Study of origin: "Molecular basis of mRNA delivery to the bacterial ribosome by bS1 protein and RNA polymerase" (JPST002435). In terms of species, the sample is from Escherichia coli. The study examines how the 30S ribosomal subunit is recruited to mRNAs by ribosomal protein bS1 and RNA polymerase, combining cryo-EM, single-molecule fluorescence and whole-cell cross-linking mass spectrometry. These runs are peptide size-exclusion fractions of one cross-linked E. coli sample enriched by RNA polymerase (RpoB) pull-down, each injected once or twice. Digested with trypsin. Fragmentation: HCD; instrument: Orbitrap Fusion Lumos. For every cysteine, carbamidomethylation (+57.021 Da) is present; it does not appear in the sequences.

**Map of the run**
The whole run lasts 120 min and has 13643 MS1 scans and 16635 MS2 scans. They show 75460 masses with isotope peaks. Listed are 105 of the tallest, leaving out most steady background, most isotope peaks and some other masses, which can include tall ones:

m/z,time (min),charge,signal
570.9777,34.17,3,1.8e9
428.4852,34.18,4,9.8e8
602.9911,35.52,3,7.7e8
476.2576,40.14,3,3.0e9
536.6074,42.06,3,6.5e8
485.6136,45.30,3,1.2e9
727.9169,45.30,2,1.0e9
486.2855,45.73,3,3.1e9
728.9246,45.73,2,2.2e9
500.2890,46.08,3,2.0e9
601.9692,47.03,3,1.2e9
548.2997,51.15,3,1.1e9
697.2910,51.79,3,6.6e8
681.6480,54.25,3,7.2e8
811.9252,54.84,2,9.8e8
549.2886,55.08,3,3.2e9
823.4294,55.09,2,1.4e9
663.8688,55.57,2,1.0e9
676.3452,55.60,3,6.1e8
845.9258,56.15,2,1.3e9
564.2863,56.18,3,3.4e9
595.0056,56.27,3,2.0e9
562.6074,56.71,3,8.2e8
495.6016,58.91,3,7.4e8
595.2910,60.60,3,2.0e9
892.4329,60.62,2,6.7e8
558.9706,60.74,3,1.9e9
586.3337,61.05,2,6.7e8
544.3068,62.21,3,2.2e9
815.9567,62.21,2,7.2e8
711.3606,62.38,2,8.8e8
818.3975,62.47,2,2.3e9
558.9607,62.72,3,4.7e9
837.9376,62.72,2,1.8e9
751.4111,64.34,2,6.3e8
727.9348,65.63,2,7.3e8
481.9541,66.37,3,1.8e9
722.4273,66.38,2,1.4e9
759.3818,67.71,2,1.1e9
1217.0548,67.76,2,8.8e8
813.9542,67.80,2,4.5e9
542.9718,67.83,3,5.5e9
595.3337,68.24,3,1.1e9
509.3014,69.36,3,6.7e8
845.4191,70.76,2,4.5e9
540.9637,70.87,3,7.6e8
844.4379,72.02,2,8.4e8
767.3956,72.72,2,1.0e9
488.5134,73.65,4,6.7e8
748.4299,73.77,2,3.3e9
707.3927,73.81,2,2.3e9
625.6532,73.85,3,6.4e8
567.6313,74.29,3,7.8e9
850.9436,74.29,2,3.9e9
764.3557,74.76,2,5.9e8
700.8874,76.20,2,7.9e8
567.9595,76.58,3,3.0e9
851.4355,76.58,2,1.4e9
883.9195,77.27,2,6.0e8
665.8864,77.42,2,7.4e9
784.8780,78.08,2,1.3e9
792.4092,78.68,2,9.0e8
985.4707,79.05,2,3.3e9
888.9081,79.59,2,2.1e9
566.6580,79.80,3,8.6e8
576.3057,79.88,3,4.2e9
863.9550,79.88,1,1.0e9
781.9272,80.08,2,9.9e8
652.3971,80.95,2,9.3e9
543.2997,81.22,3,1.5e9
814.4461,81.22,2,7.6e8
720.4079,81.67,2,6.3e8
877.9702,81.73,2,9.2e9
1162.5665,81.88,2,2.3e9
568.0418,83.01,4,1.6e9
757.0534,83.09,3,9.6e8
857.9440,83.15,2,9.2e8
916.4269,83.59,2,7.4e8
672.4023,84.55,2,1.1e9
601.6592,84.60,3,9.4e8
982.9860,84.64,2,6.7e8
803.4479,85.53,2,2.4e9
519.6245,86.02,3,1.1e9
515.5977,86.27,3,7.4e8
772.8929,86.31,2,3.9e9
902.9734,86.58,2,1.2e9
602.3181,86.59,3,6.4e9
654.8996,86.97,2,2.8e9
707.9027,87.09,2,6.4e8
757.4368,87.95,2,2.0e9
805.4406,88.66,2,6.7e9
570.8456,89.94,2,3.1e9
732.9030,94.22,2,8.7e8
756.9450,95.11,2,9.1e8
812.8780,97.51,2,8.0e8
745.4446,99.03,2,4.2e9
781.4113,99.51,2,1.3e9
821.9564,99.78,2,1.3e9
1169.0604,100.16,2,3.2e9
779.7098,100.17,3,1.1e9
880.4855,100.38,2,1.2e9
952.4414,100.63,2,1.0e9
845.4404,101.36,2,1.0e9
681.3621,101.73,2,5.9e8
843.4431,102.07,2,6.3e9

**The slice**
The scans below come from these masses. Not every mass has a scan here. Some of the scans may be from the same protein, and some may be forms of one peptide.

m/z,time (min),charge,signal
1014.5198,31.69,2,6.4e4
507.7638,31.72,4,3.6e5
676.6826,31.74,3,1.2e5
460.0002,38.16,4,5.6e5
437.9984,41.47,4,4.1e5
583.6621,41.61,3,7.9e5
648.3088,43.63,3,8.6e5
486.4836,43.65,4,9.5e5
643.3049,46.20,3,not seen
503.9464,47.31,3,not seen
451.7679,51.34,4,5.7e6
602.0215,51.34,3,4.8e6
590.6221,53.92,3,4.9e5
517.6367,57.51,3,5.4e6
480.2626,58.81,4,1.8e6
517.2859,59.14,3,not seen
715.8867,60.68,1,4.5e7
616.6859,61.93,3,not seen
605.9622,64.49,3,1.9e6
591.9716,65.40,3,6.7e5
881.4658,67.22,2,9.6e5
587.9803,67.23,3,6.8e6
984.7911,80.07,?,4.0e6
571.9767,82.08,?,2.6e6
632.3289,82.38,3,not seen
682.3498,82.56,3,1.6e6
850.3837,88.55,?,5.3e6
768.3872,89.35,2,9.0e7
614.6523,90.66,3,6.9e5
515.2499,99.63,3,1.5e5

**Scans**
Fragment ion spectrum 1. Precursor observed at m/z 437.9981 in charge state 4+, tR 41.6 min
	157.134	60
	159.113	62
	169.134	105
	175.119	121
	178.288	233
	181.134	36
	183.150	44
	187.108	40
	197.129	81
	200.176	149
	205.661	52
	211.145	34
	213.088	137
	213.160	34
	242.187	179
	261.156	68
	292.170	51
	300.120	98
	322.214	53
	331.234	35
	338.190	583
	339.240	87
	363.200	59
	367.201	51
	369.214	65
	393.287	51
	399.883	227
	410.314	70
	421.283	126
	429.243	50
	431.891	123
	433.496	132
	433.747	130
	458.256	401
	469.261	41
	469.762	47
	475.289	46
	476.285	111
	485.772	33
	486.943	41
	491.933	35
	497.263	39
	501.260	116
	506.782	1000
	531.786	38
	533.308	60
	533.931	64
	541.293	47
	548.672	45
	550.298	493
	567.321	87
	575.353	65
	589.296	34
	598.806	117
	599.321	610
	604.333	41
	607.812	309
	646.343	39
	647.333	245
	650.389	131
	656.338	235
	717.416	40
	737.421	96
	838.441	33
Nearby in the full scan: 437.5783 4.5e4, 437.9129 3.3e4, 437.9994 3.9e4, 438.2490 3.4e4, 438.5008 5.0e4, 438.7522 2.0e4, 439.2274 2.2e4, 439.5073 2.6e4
Top candidate: KLPVPDSPGLRPTTDR
Probability correct: 99%
Protein: Ribosomal RNA small subunit methyltransferase D (rsmD, P0ADX9)
Labelled peaks: internal PV-CO = 169.134, y1 = 175.119, internal PV = 197.129, b4-NH3²⁺ = 211.145, internal PD = 213.088, b2 = 242.187, internal PDS = 300.120, b3-NH3 = 322.214, y9³⁺ = 338.190, b3 = 339.240, y10³⁺ = 367.201, b7²⁺ = 369.214, b4-NH3 = 421.283, precursor-H2O⁴⁺ = 433.496, precursor-H2O⁴⁺ isotope = 433.747, y8²⁺ = 458.256, y9²⁺ = 506.782, y10-H2O²⁺ = 541.293, y10²⁺ = 550.298, y5 = 589.296, y11-H2O²⁺ = 598.806, y11²⁺ = 607.812, y12-H2O²⁺ = 647.333, b6 = 650.389, y12²⁺ = 656.338, b7 = 737.421

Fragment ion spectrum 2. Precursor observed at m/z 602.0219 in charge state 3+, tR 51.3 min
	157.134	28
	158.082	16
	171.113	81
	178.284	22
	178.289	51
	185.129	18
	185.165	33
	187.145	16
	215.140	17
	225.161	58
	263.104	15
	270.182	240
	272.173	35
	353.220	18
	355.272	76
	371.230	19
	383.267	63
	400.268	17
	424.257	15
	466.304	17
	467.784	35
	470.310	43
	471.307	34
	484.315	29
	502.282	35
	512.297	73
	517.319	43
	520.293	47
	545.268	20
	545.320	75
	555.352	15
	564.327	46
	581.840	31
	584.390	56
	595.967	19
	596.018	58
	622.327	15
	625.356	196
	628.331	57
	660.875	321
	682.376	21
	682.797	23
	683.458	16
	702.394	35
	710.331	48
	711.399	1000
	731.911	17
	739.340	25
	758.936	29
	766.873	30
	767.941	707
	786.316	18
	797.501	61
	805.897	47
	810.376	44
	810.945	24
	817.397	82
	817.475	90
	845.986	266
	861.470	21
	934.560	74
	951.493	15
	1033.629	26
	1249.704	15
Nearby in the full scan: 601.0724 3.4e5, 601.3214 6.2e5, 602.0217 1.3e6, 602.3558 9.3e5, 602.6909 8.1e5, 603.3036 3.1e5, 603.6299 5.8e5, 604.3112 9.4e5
Top candidate: LGVITASEVHNVIAKPR
Probability correct: 99%
Protein: Exonuclease (ECs_0809, Q8X5G3)
Labelled peaks: internal IA-CO = 157.134, b2 = 171.113, internal IA = 185.129, internal IT-CO = 187.145, internal IT = 215.140, b3 = 270.182, y2 = 272.173, a4 = 355.272, internal GVIT = 371.230, b4 = 383.267, y3 = 400.268, b5-H2O = 466.304, y8²⁺ = 467.784, y4 = 471.307, b5 = 484.315, y14³⁺ = 512.297, y9²⁺ = 517.319, y15³⁺ = 545.320, b6 = 555.352, y16³⁺ = 564.327, y10²⁺ = 581.840, y5 = 584.390, precursor-H2O³⁺ = 596.018, y11²⁺ = 625.356, y12²⁺ = 660.875, y6 = 683.458, y13-H2O²⁺ = 702.394, y13²⁺ = 711.399, y14-H2O²⁺ = 758.936, y14²⁺ = 767.941, y7 = 797.501, y15²⁺ = 817.475, y16²⁺ = 845.986, y8 = 934.560, y9 = 1033.629, y11 = 1249.704

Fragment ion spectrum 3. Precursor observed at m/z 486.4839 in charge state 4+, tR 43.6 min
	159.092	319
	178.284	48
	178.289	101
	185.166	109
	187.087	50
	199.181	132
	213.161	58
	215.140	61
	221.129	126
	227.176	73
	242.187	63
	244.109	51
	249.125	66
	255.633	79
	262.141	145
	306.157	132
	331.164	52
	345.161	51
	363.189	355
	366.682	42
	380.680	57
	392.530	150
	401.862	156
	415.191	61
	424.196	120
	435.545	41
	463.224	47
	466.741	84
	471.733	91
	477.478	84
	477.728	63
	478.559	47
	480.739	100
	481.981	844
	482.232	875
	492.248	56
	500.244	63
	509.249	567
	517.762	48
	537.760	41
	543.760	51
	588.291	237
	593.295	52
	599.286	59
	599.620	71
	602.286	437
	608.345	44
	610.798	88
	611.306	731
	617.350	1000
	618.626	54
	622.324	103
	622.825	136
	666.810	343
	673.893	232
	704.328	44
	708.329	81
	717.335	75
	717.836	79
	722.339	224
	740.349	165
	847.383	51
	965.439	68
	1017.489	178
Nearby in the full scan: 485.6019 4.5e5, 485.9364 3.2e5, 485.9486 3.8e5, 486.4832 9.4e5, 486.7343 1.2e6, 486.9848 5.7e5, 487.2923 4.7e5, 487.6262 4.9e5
Top candidate: AGQAHSHASLGWETFTDK
Probability correct: 99%
Protein: Uracil-DNA glycosylase (ung, Q8X444)
Labelled peaks: imm W = 159.092, internal TF-CO = 221.129, internal GW = 244.109, internal TF = 249.125, y4²⁺ = 255.633, y2 = 262.141, y5²⁺ = 306.157, b7²⁺ = 345.161, y3 = 363.189, b8²⁺ = 380.680, b12³⁺ = 401.862, b9-H2O²⁺ = 415.191, b9²⁺ = 424.196, b10-H2O²⁺ = 471.733, b14³⁺ = 478.559, b10²⁺ = 480.739, precursor-H2O⁴⁺ = 481.981, precursor-NH3⁴⁺ = 482.232, y4-H2O = 492.248, b11-H2O²⁺ = 500.244, b11²⁺ = 509.249, y5-H2O = 593.295, b12²⁺ = 602.286, y5 = 611.306, b13²⁺ = 666.810, b14-H2O²⁺ = 708.329, b14²⁺ = 717.335, b14²⁺ isotope = 717.836, y6-H2O = 722.339, y6 = 740.349, b9 = 847.383, y8-H2O = 965.439, b11 = 1017.489

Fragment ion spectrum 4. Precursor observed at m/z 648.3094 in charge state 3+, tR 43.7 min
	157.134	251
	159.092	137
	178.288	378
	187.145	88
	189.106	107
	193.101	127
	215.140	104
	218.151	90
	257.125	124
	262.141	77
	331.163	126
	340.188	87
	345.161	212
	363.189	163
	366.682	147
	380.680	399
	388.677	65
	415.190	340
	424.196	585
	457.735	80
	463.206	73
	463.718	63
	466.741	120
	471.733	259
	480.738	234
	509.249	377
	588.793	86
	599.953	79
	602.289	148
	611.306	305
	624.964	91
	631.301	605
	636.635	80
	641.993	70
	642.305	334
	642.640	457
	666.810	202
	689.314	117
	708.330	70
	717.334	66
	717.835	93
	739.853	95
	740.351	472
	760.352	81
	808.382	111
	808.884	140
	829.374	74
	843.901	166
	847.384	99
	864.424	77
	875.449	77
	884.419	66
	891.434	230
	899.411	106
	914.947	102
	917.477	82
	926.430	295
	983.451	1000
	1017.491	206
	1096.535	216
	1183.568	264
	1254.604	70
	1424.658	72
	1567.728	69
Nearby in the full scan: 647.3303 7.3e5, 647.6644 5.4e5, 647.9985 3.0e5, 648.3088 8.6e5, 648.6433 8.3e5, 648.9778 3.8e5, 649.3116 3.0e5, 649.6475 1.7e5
Same neutral mass as scan 3, at another charge and at about the same time. Shared peaks include that scan's b11²⁺, b12²⁺, b13²⁺, b14²⁺, y2, y3, y5 and y6.
Top candidate: AGQAHSHASLGWETFTDK
Probability correct: 99%
Protein: Uracil-DNA glycosylase (ung, Q8X444)
Labelled peaks: imm W = 159.092, b3 = 257.125, y2 = 262.141, b7²⁺ = 345.161, y3 = 363.189, b8²⁺ = 380.680, b9-H2O²⁺ = 415.190, b9²⁺ = 424.196, y7²⁺ = 463.718, b10-H2O²⁺ = 471.733, b10²⁺ = 480.738, b11²⁺ = 509.249, b12²⁺ = 602.289, y5 = 611.306, precursor-H2O³⁺ = 642.305, precursor-NH3³⁺ = 642.640, b13²⁺ = 666.810, b7 = 689.314, b14-H2O²⁺ = 708.330, b14²⁺ = 717.334, b14²⁺ isotope = 717.835, y13²⁺ = 739.853, y6 = 740.351, b8 = 760.352, y14²⁺ = 808.382, y14²⁺ isotope = 808.884, b9-H2O = 829.374, y15²⁺ = 843.901, b9 = 847.384, y16-NH3²⁺ = 899.411, y7 = 926.430, y8 = 983.451, b11 = 1017.491, y9 = 1096.535, y10 = 1183.568, y11 = 1254.604

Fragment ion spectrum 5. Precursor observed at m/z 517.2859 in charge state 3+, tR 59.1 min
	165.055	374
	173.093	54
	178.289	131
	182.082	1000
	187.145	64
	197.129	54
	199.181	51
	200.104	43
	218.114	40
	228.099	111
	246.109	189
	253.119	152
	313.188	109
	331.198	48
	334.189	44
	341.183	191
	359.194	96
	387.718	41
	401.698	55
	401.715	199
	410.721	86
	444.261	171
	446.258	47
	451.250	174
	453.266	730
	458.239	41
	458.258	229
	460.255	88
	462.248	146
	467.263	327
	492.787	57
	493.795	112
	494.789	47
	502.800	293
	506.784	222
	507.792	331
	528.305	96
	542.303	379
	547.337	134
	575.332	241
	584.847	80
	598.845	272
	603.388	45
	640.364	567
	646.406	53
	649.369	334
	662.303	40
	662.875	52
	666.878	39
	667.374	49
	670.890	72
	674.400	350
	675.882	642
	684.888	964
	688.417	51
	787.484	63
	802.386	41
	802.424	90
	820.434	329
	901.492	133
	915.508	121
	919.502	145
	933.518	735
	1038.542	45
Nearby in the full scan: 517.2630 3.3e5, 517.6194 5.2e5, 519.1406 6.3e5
Top candidate: KLFTLNTGHAITAY
Probability correct: 85%
Protein: Mannitol-1-phosphate 5-dehydrogenase (mtlD, P09424)
Labelled peaks: y1 = 182.082, y2 = 253.119, b9²⁺ = 506.784, b10²⁺ = 542.303, b11²⁺ = 598.845, b5 = 603.388, b12-H2O²⁺ = 640.364, b12²⁺ = 649.369, b13-H2O²⁺ = 675.882, b13²⁺ = 684.888

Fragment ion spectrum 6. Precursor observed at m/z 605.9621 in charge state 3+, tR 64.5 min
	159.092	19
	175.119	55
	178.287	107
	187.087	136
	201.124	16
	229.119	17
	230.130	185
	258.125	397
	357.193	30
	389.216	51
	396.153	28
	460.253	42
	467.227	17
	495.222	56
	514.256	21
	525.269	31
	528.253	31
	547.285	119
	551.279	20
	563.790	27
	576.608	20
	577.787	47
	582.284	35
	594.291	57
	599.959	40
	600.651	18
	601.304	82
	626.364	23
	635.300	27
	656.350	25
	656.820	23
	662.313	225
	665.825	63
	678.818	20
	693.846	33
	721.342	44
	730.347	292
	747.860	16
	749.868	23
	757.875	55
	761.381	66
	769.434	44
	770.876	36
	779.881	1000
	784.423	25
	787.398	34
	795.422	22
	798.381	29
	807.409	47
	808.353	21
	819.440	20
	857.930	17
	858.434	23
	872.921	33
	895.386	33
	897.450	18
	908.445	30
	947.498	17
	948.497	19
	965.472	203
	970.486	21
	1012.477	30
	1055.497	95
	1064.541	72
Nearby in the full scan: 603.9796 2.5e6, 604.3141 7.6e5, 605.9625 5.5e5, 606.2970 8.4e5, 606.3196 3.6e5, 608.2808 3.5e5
Top candidate: AWVEEHVGFVDSAVDR
Probability correct: 99%
Protein: Mannitol-1-phosphate 5-dehydrogenase (mtlD, P09424)
Labelled peaks: imm W = 159.092, y1 = 175.119, internal VE-CO = 201.124, internal VE = 229.119, a2 = 230.130, b2 = 258.125, b3 = 357.193, y3 = 389.216, internal EEH = 396.153, y4 = 460.253, internal VEEH = 495.222, b9²⁺ = 528.253, y5 = 547.285, b10²⁺ = 577.787, y15³⁺ = 582.284, precursor-H2O³⁺ = 599.959, y11²⁺ = 601.304, b11²⁺ = 635.300, y12-H2O²⁺ = 656.820, y6 = 662.313, y12²⁺ = 665.825, b12²⁺ = 678.818, y13-H2O²⁺ = 721.342, y13²⁺ = 730.347, y7 = 761.381, y14-H2O²⁺ = 770.876, y14²⁺ = 779.881, y15²⁺ = 872.921, y8 = 908.445, y9 = 965.472, b9 = 1055.497, y10 = 1064.541

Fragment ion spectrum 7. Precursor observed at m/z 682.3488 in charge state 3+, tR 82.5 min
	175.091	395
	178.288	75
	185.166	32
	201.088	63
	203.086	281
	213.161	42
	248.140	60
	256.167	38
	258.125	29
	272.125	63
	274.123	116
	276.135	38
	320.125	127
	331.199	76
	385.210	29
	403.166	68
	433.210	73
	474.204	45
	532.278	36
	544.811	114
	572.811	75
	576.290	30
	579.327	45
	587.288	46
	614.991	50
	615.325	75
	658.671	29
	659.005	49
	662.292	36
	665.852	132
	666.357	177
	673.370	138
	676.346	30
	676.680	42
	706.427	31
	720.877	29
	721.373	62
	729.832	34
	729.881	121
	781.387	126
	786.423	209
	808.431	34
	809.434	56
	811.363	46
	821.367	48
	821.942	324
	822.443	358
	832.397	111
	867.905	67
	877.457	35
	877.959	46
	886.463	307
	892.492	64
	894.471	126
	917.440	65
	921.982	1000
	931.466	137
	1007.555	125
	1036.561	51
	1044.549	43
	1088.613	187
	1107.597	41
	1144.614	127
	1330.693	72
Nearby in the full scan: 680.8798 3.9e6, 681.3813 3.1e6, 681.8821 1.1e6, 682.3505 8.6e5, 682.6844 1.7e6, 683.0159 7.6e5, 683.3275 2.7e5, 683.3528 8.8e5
Top candidate: AMAEALQWHLLDSGAIYR
Probability correct: 99%
Protein: Cytidylate kinase (cmk, P0A6I2)
Labelled peaks: a2 = 175.091, internal AE = 201.088, b2 = 203.086, internal AEA = 272.125, b3 = 274.123, internal AEAL = 385.210, b4 = 403.166, b5 = 474.204, y10²⁺ = 572.811, b10²⁺ = 576.290, y5 = 579.327, b6 = 587.288, y16³⁺ = 614.991, y16³⁺ isotope = 615.325, y17³⁺ = 658.671, y17³⁺ isotope = 659.005, y11²⁺ = 665.852, y6 = 666.357, precursor-H2O³⁺ = 676.346, precursor-NH3³⁺ = 676.680, y12-H2O²⁺ = 720.877, y12-NH3²⁺ = 721.373, y12²⁺ = 729.881, y7 = 781.387, y13²⁺ = 786.423, y14²⁺ = 821.942, y14²⁺ isotope = 822.443, y15²⁺ = 886.463, y8 = 894.471, y16²⁺ = 921.982, y9 = 1007.555, y10 = 1144.614, y11 = 1330.693

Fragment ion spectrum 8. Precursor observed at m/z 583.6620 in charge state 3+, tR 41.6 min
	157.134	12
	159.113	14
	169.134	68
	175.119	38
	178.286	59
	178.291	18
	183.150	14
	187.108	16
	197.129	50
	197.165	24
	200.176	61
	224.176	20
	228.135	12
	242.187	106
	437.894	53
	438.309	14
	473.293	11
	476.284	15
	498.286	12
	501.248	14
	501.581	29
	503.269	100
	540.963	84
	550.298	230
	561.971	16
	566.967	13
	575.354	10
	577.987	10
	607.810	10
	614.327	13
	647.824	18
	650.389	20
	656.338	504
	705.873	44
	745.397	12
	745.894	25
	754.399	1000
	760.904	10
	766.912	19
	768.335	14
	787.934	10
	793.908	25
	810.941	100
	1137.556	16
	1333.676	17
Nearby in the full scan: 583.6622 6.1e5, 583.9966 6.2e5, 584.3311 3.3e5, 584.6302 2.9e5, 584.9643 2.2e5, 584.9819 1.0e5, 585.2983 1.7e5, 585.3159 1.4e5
Same neutral mass as scan 1, in a different charge state and at about the same time. Shared peaks include scan 1's b2, b6, y1, y10²⁺, y11²⁺ and y12²⁺.
Top candidate: KLPVPDSPGLRPTTDR
Probability correct: 99%
Protein: Ribosomal RNA small subunit methyltransferase D (rsmD, P0ADX9)
Labelled peaks: internal PV-CO = 169.134, y1 = 175.119, internal PV = 197.129, b2-H2O = 224.176, b2 = 242.187, b4 = 438.309, y14³⁺ = 503.269, y15³⁺ = 540.963, y10²⁺ = 550.298, precursor-NH3³⁺ = 577.987, y11²⁺ = 607.810, y12-NH3²⁺ = 647.824, b6 = 650.389, y12²⁺ = 656.338, y13²⁺ = 705.873, y6 = 745.397, y14²⁺ = 754.399, b15²⁺ = 787.934, y15²⁺ = 810.941

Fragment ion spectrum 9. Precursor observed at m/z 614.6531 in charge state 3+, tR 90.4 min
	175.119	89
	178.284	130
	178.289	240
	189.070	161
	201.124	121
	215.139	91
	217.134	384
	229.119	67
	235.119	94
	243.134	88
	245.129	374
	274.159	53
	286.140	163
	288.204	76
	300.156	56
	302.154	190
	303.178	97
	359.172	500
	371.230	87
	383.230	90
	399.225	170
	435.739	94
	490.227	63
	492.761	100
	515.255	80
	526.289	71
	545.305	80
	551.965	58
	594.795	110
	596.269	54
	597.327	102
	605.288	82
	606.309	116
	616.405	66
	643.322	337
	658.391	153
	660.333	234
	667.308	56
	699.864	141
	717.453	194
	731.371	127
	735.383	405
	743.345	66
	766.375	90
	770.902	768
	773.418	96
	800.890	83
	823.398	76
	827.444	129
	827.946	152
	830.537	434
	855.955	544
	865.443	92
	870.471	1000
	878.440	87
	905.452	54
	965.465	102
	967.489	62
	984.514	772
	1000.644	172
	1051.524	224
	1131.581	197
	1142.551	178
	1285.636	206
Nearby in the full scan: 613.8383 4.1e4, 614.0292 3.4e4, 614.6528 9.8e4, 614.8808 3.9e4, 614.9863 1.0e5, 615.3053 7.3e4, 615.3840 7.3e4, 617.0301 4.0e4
Top candidate: MGIAALPHWVVESFER
Probability correct: 99%
Protein: HTH-type transcriptional regulator MetR (metR, P0A9G0)
Labelled peaks: y1 = 175.119, b2 = 189.070, a3 = 274.159, b3 = 302.154, y14³⁺ = 551.965, y9²⁺ = 594.795, y10²⁺ = 643.322, y5 = 667.308, y11²⁺ = 699.864, y12²⁺ = 735.383, y6 = 766.375, y13²⁺ = 770.902, b8-H2O = 773.418, y14²⁺ = 827.444, y14²⁺ isotope = 827.946, y15²⁺ = 855.955, y7 = 865.443, y8 = 1051.524, y10 = 1285.636
Looks chimeric with: LEPGELYYFAGIDEAR/3 at m/z 614.97, with b2 = 243.134, y4 = 490.227, y6 = 660.333, y7 = 731.371, y8 = 878.440, b8 = 965.465

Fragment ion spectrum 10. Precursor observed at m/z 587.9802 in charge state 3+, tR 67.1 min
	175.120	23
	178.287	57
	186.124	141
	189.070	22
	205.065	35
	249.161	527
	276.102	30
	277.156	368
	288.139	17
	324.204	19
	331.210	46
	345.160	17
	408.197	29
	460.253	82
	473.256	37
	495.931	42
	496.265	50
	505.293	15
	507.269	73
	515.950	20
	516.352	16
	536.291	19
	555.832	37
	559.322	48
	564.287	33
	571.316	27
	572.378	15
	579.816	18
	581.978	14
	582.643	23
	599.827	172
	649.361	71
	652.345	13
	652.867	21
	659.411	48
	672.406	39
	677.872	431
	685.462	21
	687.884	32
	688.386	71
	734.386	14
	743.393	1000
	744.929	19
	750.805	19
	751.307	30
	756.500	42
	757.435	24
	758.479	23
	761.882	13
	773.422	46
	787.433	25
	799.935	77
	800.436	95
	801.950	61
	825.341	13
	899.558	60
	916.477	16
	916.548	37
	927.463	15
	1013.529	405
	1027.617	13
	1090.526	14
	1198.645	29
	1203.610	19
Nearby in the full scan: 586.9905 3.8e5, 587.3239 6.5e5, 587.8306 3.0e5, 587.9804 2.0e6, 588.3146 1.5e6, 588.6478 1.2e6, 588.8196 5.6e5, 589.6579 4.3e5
Top candidate: YLMGVGKPEDLVEGVR
Probability correct: 99%
Protein: Queuine tRNA-ribosyltransferase (tgt, P0A849)
Labelled peaks: y1 = 175.120, internal GK = 186.124, internal MG = 189.070, a2 = 249.161, b2 = 277.156, internal MGV = 288.139, y3 = 331.210, internal MGVG = 345.160, b3 = 408.197, y4 = 460.253, y14³⁺ = 495.931, y14³⁺ isotope = 496.265, y9²⁺ = 507.269, a5 = 536.291, y5 = 559.322, b5 = 564.287, y10²⁺ = 571.316, precursor-H2O³⁺ = 581.978, y11²⁺ = 599.827, y12²⁺ = 649.361, y6 = 672.406, y13²⁺ = 677.872, y14-H2O²⁺ = 734.386, y14²⁺ = 743.393, y7 = 787.433, y15²⁺ = 799.935, y15²⁺ isotope = 800.436, y8 = 916.477, y9 = 1013.529, b10 = 1090.526, y11 = 1198.645, b11 = 1203.610

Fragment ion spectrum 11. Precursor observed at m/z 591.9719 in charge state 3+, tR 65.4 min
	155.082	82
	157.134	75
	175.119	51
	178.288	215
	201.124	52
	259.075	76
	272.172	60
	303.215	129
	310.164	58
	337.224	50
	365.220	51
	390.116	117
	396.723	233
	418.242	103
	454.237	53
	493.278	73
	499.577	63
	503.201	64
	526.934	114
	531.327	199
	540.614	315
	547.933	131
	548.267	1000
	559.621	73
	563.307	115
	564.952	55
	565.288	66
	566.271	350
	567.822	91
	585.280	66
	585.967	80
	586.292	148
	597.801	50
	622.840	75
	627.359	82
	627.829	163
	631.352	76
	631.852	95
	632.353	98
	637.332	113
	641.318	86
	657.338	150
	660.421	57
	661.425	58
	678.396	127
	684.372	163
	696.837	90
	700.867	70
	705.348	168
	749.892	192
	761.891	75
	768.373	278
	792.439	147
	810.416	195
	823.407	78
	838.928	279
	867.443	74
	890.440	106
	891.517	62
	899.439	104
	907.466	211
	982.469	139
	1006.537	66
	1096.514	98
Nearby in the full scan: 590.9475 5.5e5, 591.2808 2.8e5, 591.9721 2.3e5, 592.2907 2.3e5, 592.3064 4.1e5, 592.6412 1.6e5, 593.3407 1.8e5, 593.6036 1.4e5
Top candidate: PGPLQSGMVDNFIDRK
Probability correct: 99%
Protein: DNA polymerase III subunit alpha (dnaE, Q8X8X5)
Labelled peaks: b2 = 155.082, y2 = 303.215, a4 = 337.224, b4 = 365.220, y6²⁺ = 396.723, y3 = 418.242, y7²⁺ = 454.237, b5 = 493.278, y4 = 531.327, y14³⁺ = 540.614, y15³⁺ = 559.621, precursor-H2O³⁺ = 585.967, precursor-NH3³⁺ = 586.292, y10²⁺ = 597.801, b7 = 637.332, y11²⁺ = 641.318, y5 = 678.396, y12-NH3²⁺ = 696.837, y12²⁺ = 705.348, y13²⁺ = 761.891, b8 = 768.373, y6 = 792.439, y14²⁺ = 810.416, y15²⁺ = 838.928, b9 = 867.443, y7-NH3 = 890.440, y7 = 907.466, b10 = 982.469, y8 = 1006.537, b11 = 1096.514

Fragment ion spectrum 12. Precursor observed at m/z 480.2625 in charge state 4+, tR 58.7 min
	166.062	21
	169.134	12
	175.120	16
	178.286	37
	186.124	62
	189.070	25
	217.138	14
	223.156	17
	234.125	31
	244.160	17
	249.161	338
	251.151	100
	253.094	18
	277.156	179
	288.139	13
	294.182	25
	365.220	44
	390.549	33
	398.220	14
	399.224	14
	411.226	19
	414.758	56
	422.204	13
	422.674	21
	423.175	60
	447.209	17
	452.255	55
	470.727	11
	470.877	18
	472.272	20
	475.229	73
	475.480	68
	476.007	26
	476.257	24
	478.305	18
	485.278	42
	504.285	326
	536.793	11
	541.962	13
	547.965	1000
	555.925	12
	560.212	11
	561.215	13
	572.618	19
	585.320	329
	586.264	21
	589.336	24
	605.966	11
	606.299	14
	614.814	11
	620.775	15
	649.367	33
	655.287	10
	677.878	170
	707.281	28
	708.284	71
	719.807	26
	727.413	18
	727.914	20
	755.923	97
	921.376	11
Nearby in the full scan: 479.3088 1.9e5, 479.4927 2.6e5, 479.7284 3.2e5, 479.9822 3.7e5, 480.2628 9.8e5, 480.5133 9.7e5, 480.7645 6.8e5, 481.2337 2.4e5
Relative to scan 10, the neutral mass is about 156.10 Da heavier. Shared peaks include scan 10's b2 and y1. Moved by the same mass, divided by the ion's charge: that scan's y9²⁺ to 585.320 (y10²⁺ here), y10²⁺ to 649.367 (y11²⁺ here), y11²⁺ to 677.878 (y12²⁺ here), y12²⁺ to 727.413 (y13²⁺ here), y13²⁺ to 755.923 (y14²⁺ here).
Top candidate: YLMGVGKPEDLVEGVRR
Probability correct: 99%
Protein: Queuine tRNA-ribosyltransferase (tgt, P0A849)
Labelled peaks: y1 = 175.120, internal GK = 186.124, internal MG = 189.070, y4²⁺ = 244.160, a2 = 249.161, b2 = 277.156, internal MGV = 288.139, y10³⁺ = 390.549, internal LVEG = 399.224, y15⁴⁺ = 411.226, y7²⁺ = 414.758, b4-H2O = 447.209, y12³⁺ = 452.255, y8²⁺ = 472.272, precursor-NH3⁴⁺ = 476.007, precursor-NH3⁴⁺ isotope = 476.257, y13³⁺ = 485.278, y14³⁺ = 504.285, y9²⁺ = 536.793, y15³⁺ = 547.965, y10²⁺ = 585.320, y11²⁺ = 649.367, y12²⁺ = 677.878, y13²⁺ = 727.413, y13²⁺ isotope = 727.914, y14²⁺ = 755.923

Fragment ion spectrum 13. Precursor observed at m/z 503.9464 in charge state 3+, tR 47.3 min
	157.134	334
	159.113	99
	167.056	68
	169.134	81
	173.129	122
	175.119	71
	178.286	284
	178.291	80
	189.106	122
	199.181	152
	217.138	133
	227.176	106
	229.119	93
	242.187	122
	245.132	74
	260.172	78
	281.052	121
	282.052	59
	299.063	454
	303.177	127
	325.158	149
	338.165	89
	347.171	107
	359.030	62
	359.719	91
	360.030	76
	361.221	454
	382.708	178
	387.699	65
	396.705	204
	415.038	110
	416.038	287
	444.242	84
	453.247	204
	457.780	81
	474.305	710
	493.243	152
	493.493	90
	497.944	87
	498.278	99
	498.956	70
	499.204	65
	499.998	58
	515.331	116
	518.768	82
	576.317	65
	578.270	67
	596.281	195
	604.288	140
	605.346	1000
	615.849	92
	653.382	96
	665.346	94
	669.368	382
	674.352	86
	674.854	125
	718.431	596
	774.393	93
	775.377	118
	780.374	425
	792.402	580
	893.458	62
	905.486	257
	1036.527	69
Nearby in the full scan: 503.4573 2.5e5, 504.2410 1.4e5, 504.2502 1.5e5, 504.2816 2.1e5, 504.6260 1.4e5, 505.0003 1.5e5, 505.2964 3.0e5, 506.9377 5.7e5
Top candidate: QTHQTPVIMLTAR[Methyl]
Probability correct: 75%
Protein: Transcriptional regulatory protein CpxR (cpxR, P0AE89), if the peptide is right
Labelled peaks: internal IM-CO = 217.138, internal IM = 245.132, y2 = 260.172, y5²⁺ = 303.177, b6-H2O²⁺ = 338.165, b6²⁺ = 347.171, y6²⁺ = 359.719, y3 = 361.221, b7-H2O²⁺ = 387.699, b7²⁺ = 396.705, b8-H2O²⁺ = 444.242, b8²⁺ = 453.247, y8²⁺ = 457.780, y4 = 474.305, precursor-H2O³⁺ = 497.944, precursor-H2O³⁺ isotope = 498.278, b9²⁺ = 518.768, b5-H2O = 578.270, b5 = 596.281, y5 = 605.346, y6 = 718.431, b7-H2O = 774.393, b7-NH3 = 775.377, b7 = 792.402, b8 = 905.486, b9 = 1036.527

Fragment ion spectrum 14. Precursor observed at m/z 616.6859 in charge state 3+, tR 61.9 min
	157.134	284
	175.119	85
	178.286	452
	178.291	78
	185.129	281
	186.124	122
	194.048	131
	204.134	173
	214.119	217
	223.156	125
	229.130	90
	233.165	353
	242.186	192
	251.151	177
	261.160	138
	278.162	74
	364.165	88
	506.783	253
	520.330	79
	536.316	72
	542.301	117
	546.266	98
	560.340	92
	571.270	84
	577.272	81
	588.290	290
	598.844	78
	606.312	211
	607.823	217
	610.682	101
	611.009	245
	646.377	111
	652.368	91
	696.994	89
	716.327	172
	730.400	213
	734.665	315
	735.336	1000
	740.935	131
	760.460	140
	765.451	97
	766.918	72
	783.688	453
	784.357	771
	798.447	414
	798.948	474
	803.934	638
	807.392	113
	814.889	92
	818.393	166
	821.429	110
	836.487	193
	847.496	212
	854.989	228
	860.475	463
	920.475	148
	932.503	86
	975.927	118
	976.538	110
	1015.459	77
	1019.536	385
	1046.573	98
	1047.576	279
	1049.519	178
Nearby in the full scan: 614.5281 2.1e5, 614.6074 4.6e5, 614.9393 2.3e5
Compared with scan 5, this peptide measures about 298.20 Da heavier. Shared peaks include that scan's b9²⁺, b10²⁺ and b11²⁺.
Top candidate: KLFTLNTGHAITAYLGK
Probability correct: 90%
Protein: Mannitol-1-phosphate 5-dehydrogenase (mtlD, P09424)
Labelled peaks: b3-H2O²⁺ = 186.124, y2 = 204.134, b2 = 242.186, b9²⁺ = 506.783, b10²⁺ = 542.301, b11²⁺ = 598.844, precursor-H2O³⁺ = 610.682, precursor-NH3³⁺ = 611.009, y6 = 652.368, y14²⁺ = 730.400, y7 = 765.451, y15²⁺ = 803.934, y8 = 836.487, y16²⁺ = 860.475

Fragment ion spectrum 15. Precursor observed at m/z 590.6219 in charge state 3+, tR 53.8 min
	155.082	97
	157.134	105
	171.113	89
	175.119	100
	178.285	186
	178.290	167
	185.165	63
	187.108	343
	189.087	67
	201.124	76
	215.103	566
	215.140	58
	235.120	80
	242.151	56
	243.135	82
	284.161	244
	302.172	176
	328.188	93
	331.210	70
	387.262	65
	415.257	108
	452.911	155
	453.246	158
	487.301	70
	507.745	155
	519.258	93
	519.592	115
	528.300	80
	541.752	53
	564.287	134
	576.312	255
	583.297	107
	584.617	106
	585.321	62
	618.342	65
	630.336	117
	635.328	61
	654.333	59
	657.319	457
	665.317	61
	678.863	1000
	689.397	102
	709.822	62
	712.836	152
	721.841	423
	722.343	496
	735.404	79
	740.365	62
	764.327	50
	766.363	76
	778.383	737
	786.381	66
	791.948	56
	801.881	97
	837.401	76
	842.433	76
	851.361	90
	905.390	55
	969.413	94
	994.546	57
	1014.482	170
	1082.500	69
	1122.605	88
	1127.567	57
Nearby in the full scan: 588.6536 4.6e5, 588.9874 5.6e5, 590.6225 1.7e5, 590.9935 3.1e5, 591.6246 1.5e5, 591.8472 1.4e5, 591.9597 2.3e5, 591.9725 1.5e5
Top candidate: AE[Methyl]IEGEIGDSHMGLAAR
Probability correct: 90%
Protein: Protein RecA (recA, P0A7G8)
Labelled peaks: y1 = 175.119, a2 = 187.108, b2 = 215.103, internal GLA = 242.151, b3 = 328.188, y5 = 487.301, y10²⁺ = 507.745, y15³⁺ = 519.258, y15³⁺ isotope = 519.592, y11²⁺ = 564.287, precursor-H2O³⁺ = 584.617, y6 = 618.342, y13²⁺ = 657.319, y14-H2O²⁺ = 712.836, y14²⁺ = 721.841, y14²⁺ isotope = 722.343, y15²⁺ = 778.383, y8 = 842.433, y10 = 1014.482, y11 = 1127.567

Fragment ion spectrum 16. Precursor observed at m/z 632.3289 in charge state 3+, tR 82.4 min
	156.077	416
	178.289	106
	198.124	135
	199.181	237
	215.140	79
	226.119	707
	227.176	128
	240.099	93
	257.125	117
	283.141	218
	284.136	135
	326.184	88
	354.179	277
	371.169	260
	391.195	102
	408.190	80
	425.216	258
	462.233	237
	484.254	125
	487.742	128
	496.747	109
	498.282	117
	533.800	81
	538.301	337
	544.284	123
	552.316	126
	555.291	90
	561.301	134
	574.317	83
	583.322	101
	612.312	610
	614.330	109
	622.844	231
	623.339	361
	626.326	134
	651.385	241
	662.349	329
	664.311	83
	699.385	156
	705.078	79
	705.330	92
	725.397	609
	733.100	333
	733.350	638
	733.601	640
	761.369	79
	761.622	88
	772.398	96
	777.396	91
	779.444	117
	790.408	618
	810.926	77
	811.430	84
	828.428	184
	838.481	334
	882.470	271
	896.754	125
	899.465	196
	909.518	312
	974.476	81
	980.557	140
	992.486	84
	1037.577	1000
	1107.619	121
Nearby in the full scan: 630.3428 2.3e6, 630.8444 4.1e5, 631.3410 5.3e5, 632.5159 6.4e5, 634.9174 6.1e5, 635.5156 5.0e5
Top candidate: QQPYFLNTLQTVASER
Probability correct: 99%
Protein: Uracil-DNA glycosylase (ung, Q8X444)
Labelled peaks: b2-NH3 = 240.099, b2 = 257.125, a3 = 326.184, b3 = 354.179, y3 = 391.195, y4 = 462.233, y5 = 561.301, precursor-H2O³⁺ = 626.326, y6 = 662.349, b5 = 664.311, y7-H2O = 772.398, b6 = 777.396, y7 = 790.408, y14-H2O²⁺ = 810.926, b8-H2O = 974.476, b8 = 992.486
Looks chimeric with: VTRPEDLALAEFYLTR/3 at m/z 632.01, with y4 = 552.316, b5 = 583.322, y5 = 699.385, b7 = 811.430, y6 = 828.428, b8 = 882.470, y7 = 899.465

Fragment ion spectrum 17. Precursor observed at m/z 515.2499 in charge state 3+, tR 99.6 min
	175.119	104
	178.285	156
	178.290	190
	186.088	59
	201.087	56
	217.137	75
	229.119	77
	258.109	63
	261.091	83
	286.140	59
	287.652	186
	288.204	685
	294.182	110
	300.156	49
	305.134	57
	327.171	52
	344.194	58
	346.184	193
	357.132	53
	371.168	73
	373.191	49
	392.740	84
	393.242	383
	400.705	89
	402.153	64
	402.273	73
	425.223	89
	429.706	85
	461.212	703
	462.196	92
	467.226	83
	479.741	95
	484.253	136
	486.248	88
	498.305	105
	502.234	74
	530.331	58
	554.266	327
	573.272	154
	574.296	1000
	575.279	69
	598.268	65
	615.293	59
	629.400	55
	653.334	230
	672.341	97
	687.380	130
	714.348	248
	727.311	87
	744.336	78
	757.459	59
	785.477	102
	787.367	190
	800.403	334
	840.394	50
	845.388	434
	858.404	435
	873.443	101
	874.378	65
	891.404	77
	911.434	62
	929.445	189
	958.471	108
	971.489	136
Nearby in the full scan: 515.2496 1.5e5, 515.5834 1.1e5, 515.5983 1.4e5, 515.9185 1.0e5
Top candidate: ANQGIMEFVEMFK
Probability correct: 99%
Protein: Serine/threonine kinase YeaG (yeaG, P0ACY5)
Labelled peaks: b2 = 186.088, y2 = 294.182, y5²⁺ = 327.171, b4 = 371.168, y6²⁺ = 400.705, y3 = 425.223, b5-NH3 = 467.226, b5 = 484.253, y4 = 554.266, b6-NH3 = 598.268, b6 = 615.293, y5 = 653.334, b7-NH3 = 727.311, b7 = 744.336, y6 = 800.403, b8-NH3 = 874.378, b8 = 891.404, y7-H2O = 911.434, y7 = 929.445
Looks chimeric with: MLQEAVDALLDNGR/3 at m/z 515.60, with y1 = 175.119, y3 = 346.184, b3 = 373.191, y4 = 461.212, b4 = 502.234, b5 = 573.272, y5 = 574.296, b6 = 672.341, y6 = 687.380, b7 = 787.367, b8 = 858.404, y8 = 873.443, b9 = 971.489

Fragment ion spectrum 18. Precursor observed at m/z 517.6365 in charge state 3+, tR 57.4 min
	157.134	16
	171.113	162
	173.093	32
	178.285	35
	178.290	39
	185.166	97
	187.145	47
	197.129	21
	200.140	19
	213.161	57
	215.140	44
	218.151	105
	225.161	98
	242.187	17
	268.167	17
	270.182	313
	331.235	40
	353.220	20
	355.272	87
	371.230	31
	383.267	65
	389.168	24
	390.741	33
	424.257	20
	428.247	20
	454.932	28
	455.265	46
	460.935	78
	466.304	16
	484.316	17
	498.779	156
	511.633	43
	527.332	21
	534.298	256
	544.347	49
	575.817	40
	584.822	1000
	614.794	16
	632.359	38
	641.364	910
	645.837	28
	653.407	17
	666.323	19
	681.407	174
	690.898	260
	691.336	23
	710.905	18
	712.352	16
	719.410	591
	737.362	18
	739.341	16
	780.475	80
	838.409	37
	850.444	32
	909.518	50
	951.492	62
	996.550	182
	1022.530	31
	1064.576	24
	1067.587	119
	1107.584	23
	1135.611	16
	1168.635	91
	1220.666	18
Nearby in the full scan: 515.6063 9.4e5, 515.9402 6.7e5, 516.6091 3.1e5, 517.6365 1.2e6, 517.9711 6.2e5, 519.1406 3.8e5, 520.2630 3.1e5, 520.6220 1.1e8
Relative to scan 2, this peptide measures about 253.16 Da lighter. The peaks in common include scan 2's b2, b3, b4 and b5. Shifted by that mass: scan 2's y4 to 218.151 (y2 here), y5 to 331.235 (y3 here), y7 to 544.347 (y5 here), y8 to 681.407 (y6 here), y9 to 780.475 (y7 here).
Top candidate: LGVITASEVHNVIAK
Probability correct: 99%
Protein: Exonuclease (ECs_0809, Q8X5G3)
Labelled peaks: b2 = 171.113, internal TA = 173.093, internal VI-CO = 185.166, internal IT-CO = 187.145, internal IT-H2O = 197.129, y2-H2O = 200.140, internal VI = 213.161, internal IT = 215.140, y2 = 218.151, a3 = 242.187, b3 = 270.182, y3 = 331.235, a4 = 355.272, internal GVIT = 371.230, b4 = 383.267, internal TASE = 389.168, y7²⁺ = 390.741, y8²⁺ = 455.265, y13³⁺ = 460.935, b5-H2O = 466.304, b5 = 484.316, y9²⁺ = 498.779, precursor-H2O³⁺ = 511.633, y10²⁺ = 534.298, y5 = 544.347, y11-H2O²⁺ = 575.817, y11²⁺ = 584.822, y12-H2O²⁺ = 632.359, y12²⁺ = 641.364, y6 = 681.407, y13²⁺ = 690.898, y14²⁺ = 719.410, y7 = 780.475, y8 = 909.518, y9 = 996.550, y10 = 1067.587, y11 = 1168.635, b12 = 1220.666

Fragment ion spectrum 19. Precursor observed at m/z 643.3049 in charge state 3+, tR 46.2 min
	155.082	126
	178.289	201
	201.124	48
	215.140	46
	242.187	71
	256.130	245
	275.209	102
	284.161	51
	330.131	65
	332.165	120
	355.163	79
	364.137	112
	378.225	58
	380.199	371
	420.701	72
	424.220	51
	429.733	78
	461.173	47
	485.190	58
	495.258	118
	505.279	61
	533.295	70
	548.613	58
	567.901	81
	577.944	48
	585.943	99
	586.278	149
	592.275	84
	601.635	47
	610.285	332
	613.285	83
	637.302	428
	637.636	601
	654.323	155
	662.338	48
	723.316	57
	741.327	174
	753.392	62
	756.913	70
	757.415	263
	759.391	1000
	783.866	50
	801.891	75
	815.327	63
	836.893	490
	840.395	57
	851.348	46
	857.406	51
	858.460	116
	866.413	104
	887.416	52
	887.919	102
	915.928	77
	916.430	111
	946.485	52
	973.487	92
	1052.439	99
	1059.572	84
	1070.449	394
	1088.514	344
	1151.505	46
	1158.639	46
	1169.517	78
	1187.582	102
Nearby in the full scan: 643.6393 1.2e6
Top candidate: PGTPAADMVDDVPEEEKK
Probability correct: 99%
Protein: tRNA-2-methylthio-N(6)-dimethylallyladenosine synthase (miaB, P0AEI3)
Labelled peaks: b2 = 155.082, b3 = 256.130, y2 = 275.209, internal VDD = 330.131, internal PAAD = 355.163, y6²⁺ = 380.199, b5 = 424.220, y7²⁺ = 429.733, internal DMVD = 461.173, internal PEEE = 485.190, b6 = 495.258, y4 = 533.295, b7-H2O = 592.275, b7 = 610.285, internal PEEEK = 613.285, precursor-H2O³⁺ = 637.302, precursor-H2O³⁺ isotope = 637.636, y5 = 662.338, b8-H2O = 723.316, b8 = 741.327, y6 = 759.391, y15²⁺ = 836.893, b9 = 840.395, y7 = 858.460, y16²⁺ = 887.416, y16²⁺ isotope = 887.919, y17²⁺ = 915.928, y17²⁺ isotope = 916.430, y8 = 973.487, b11-H2O = 1052.439, b11 = 1070.449, y9 = 1088.514, b12-H2O = 1151.505, b12 = 1169.517, y10 = 1187.582

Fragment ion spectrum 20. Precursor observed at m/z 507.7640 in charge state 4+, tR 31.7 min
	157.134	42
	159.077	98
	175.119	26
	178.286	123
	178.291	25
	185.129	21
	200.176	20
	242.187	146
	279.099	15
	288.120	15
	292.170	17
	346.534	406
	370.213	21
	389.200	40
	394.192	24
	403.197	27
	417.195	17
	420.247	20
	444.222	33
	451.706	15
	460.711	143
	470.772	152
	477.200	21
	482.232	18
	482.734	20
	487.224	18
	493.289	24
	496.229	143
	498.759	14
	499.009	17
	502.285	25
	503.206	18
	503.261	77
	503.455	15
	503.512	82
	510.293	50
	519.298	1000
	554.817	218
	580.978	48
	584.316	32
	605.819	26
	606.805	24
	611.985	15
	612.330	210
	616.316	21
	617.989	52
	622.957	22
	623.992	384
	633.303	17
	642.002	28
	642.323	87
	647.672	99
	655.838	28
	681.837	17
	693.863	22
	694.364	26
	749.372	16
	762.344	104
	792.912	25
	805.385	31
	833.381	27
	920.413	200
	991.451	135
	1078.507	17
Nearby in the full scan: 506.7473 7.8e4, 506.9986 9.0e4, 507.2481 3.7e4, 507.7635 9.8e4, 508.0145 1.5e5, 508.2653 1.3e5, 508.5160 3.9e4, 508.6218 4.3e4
Top candidate: SAERPTYDAPTVRPGSPAR
Probability correct: 99%
Protein: HTH-type transcriptional regulator MetR (metR, P0A9G0)
Labelled peaks: b2 = 159.077, y1 = 175.119, internal YD = 279.099, b3 = 288.120, y10³⁺ = 346.534, y11³⁺ = 370.213, b7-H2O²⁺ = 394.192, b7²⁺ = 403.197, y8²⁺ = 420.247, b4 = 444.222, b8-H2O²⁺ = 451.706, b8²⁺ = 460.711, y9²⁺ = 470.772, internal PTYD = 477.200, b9-H2O²⁺ = 487.224, b9²⁺ = 496.229, precursor-H2O⁴⁺ = 503.261, precursor-NH3⁴⁺ = 503.512, y10-H2O²⁺ = 510.293, y10²⁺ = 519.298, y11²⁺ = 554.817, y16³⁺ = 580.978, y6 = 584.316, y12²⁺ = 612.330, y17³⁺ = 623.992, b6 = 642.323, y18³⁺ = 647.672, y13²⁺ = 693.863, y13²⁺ isotope = 694.364, y15²⁺ = 792.912, b7 = 805.385, b8 = 920.413, b9 = 991.451

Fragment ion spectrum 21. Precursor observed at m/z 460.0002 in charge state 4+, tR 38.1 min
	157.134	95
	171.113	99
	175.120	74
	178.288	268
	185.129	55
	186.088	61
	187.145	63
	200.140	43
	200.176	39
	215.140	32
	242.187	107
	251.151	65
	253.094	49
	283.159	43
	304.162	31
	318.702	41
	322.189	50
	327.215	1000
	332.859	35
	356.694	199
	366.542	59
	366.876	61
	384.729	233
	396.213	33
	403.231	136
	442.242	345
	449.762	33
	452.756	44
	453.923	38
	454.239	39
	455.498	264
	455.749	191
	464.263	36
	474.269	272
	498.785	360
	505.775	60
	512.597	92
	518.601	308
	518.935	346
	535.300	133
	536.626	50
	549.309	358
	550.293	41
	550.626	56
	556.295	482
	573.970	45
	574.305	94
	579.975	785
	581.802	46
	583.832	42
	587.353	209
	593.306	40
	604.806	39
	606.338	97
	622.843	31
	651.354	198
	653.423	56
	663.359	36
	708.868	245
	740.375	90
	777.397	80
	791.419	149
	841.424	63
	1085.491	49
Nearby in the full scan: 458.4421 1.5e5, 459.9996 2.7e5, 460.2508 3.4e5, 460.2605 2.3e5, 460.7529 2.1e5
Top candidate: VAIHDGFTLDDPKRPR
Probability correct: 99%
Protein: DNA polymerase III subunit alpha (dnaE, Q8X8X5)
Labelled peaks: internal AI-CO = 157.134, b2 = 171.113, y1 = 175.120, internal AI = 185.129, internal TL-CO = 187.145, internal TL = 215.140, internal IH = 251.151, internal HD = 253.094, y5-NH3²⁺ = 318.702, internal AIH = 322.189, y5²⁺ = 327.215, y8³⁺ = 332.859, y9³⁺ = 366.542, y9³⁺ isotope = 366.876, y6²⁺ = 384.729, y7²⁺ = 442.242, precursor-H2O⁴⁺ = 455.498, precursor-H2O⁴⁺ isotope = 455.749, y8²⁺ = 498.785, y13³⁺ = 518.601, y13³⁺ isotope = 518.935, y9²⁺ = 549.309, y14³⁺ = 556.295, y15³⁺ = 579.975, b6 = 593.306, y10²⁺ = 622.843, y11²⁺ = 651.354, y5 = 653.423, y12²⁺ = 708.868, b7 = 740.375, y13²⁺ = 777.397, b8 = 841.424

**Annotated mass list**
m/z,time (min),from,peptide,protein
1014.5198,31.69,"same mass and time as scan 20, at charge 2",SAERPTYDAPTVRPGSPAR,metR
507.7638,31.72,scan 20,SAERPTYDAPTVRPGSPAR,metR
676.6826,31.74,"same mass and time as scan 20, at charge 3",SAERPTYDAPTVRPGSPAR,metR
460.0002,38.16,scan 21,VAIHDGFTLDDPKRPR,dnaE
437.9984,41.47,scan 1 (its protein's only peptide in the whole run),KLPVPDSPGLRPTTDR,rsmD (rests on one peptide)
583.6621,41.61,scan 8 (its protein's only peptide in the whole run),KLPVPDSPGLRPTTDR,rsmD (rests on one peptide)
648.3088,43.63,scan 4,AGQAHSHASLGWETFTDK,ung
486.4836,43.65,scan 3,AGQAHSHASLGWETFTDK,ung
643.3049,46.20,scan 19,PGTPAADMVDDVPEEEKK,miaB
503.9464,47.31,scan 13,QTHQTPVIMLTAR[Methyl] (uncertain),"cpxR, if the peptide is right"
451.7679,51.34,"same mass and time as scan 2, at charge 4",LGVITASEVHNVIAKPR,Exonuclease (Q8X5G3)
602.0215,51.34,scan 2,LGVITASEVHNVIAKPR,Exonuclease (Q8X5G3)
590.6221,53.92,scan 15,AE[Methyl]IEGEIGDSHMGLAAR,recA
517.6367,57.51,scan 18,LGVITASEVHNVIAK,Exonuclease (Q8X5G3)
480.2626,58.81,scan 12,YLMGVGKPEDLVEGVRR,tgt
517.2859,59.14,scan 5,KLFTLNTGHAITAY,mtlD
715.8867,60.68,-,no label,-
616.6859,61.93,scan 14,KLFTLNTGHAITAYLGK,mtlD
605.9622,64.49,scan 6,AWVEEHVGFVDSAVDR,mtlD
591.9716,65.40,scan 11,PGPLQSGMVDNFIDRK,dnaE
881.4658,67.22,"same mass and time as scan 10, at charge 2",YLMGVGKPEDLVEGVR,tgt
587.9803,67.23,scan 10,YLMGVGKPEDLVEGVR,tgt
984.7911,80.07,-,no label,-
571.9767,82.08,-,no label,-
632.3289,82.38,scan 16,QQPYFLNTLQTVASER,ung
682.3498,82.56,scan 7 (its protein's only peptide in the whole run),AMAEALQWHLLDSGAIYR,cmk (rests on one peptide)
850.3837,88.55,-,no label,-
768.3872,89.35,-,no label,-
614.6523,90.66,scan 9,MGIAALPHWVVESFER,metR
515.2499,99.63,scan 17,ANQGIMEFVEMFK,yeaG

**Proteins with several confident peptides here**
- Scans 2 and 18: 2 peptides of Exonuclease (ECs_0809, Q8X5G3). These scans cover residues 29-45 of its 226 residues.
- Scans 3, 4 and 16: 2 peptides of Uracil-DNA glycosylase (ung, Q8X444). These scans cover residues 16-31 and 130-147 of its 229 residues.
- Scans 5, 6 and 14: 3 peptides of Mannitol-1-phosphate 5-dehydrogenase (mtlD, P09424). These scans cover residues 144-159 and 212-228 of its 382 residues.
- Scans 9 and 20: 2 peptides of HTH-type transcriptional regulator MetR (metR, P0A9G0). These scans cover residues 232-247 and 298-316 of its 317 residues.
- Scans 10 and 12: 2 peptides of Queuine tRNA-ribosyltransferase (tgt, P0A849). These scans cover residues 242-258 of its 375 residues.
- Scans 11 and 21: 2 peptides of DNA polymerase III subunit alpha (dnaE, Q8X8X5). These scans cover residues 217-232 and 640-655 of its 1160 residues.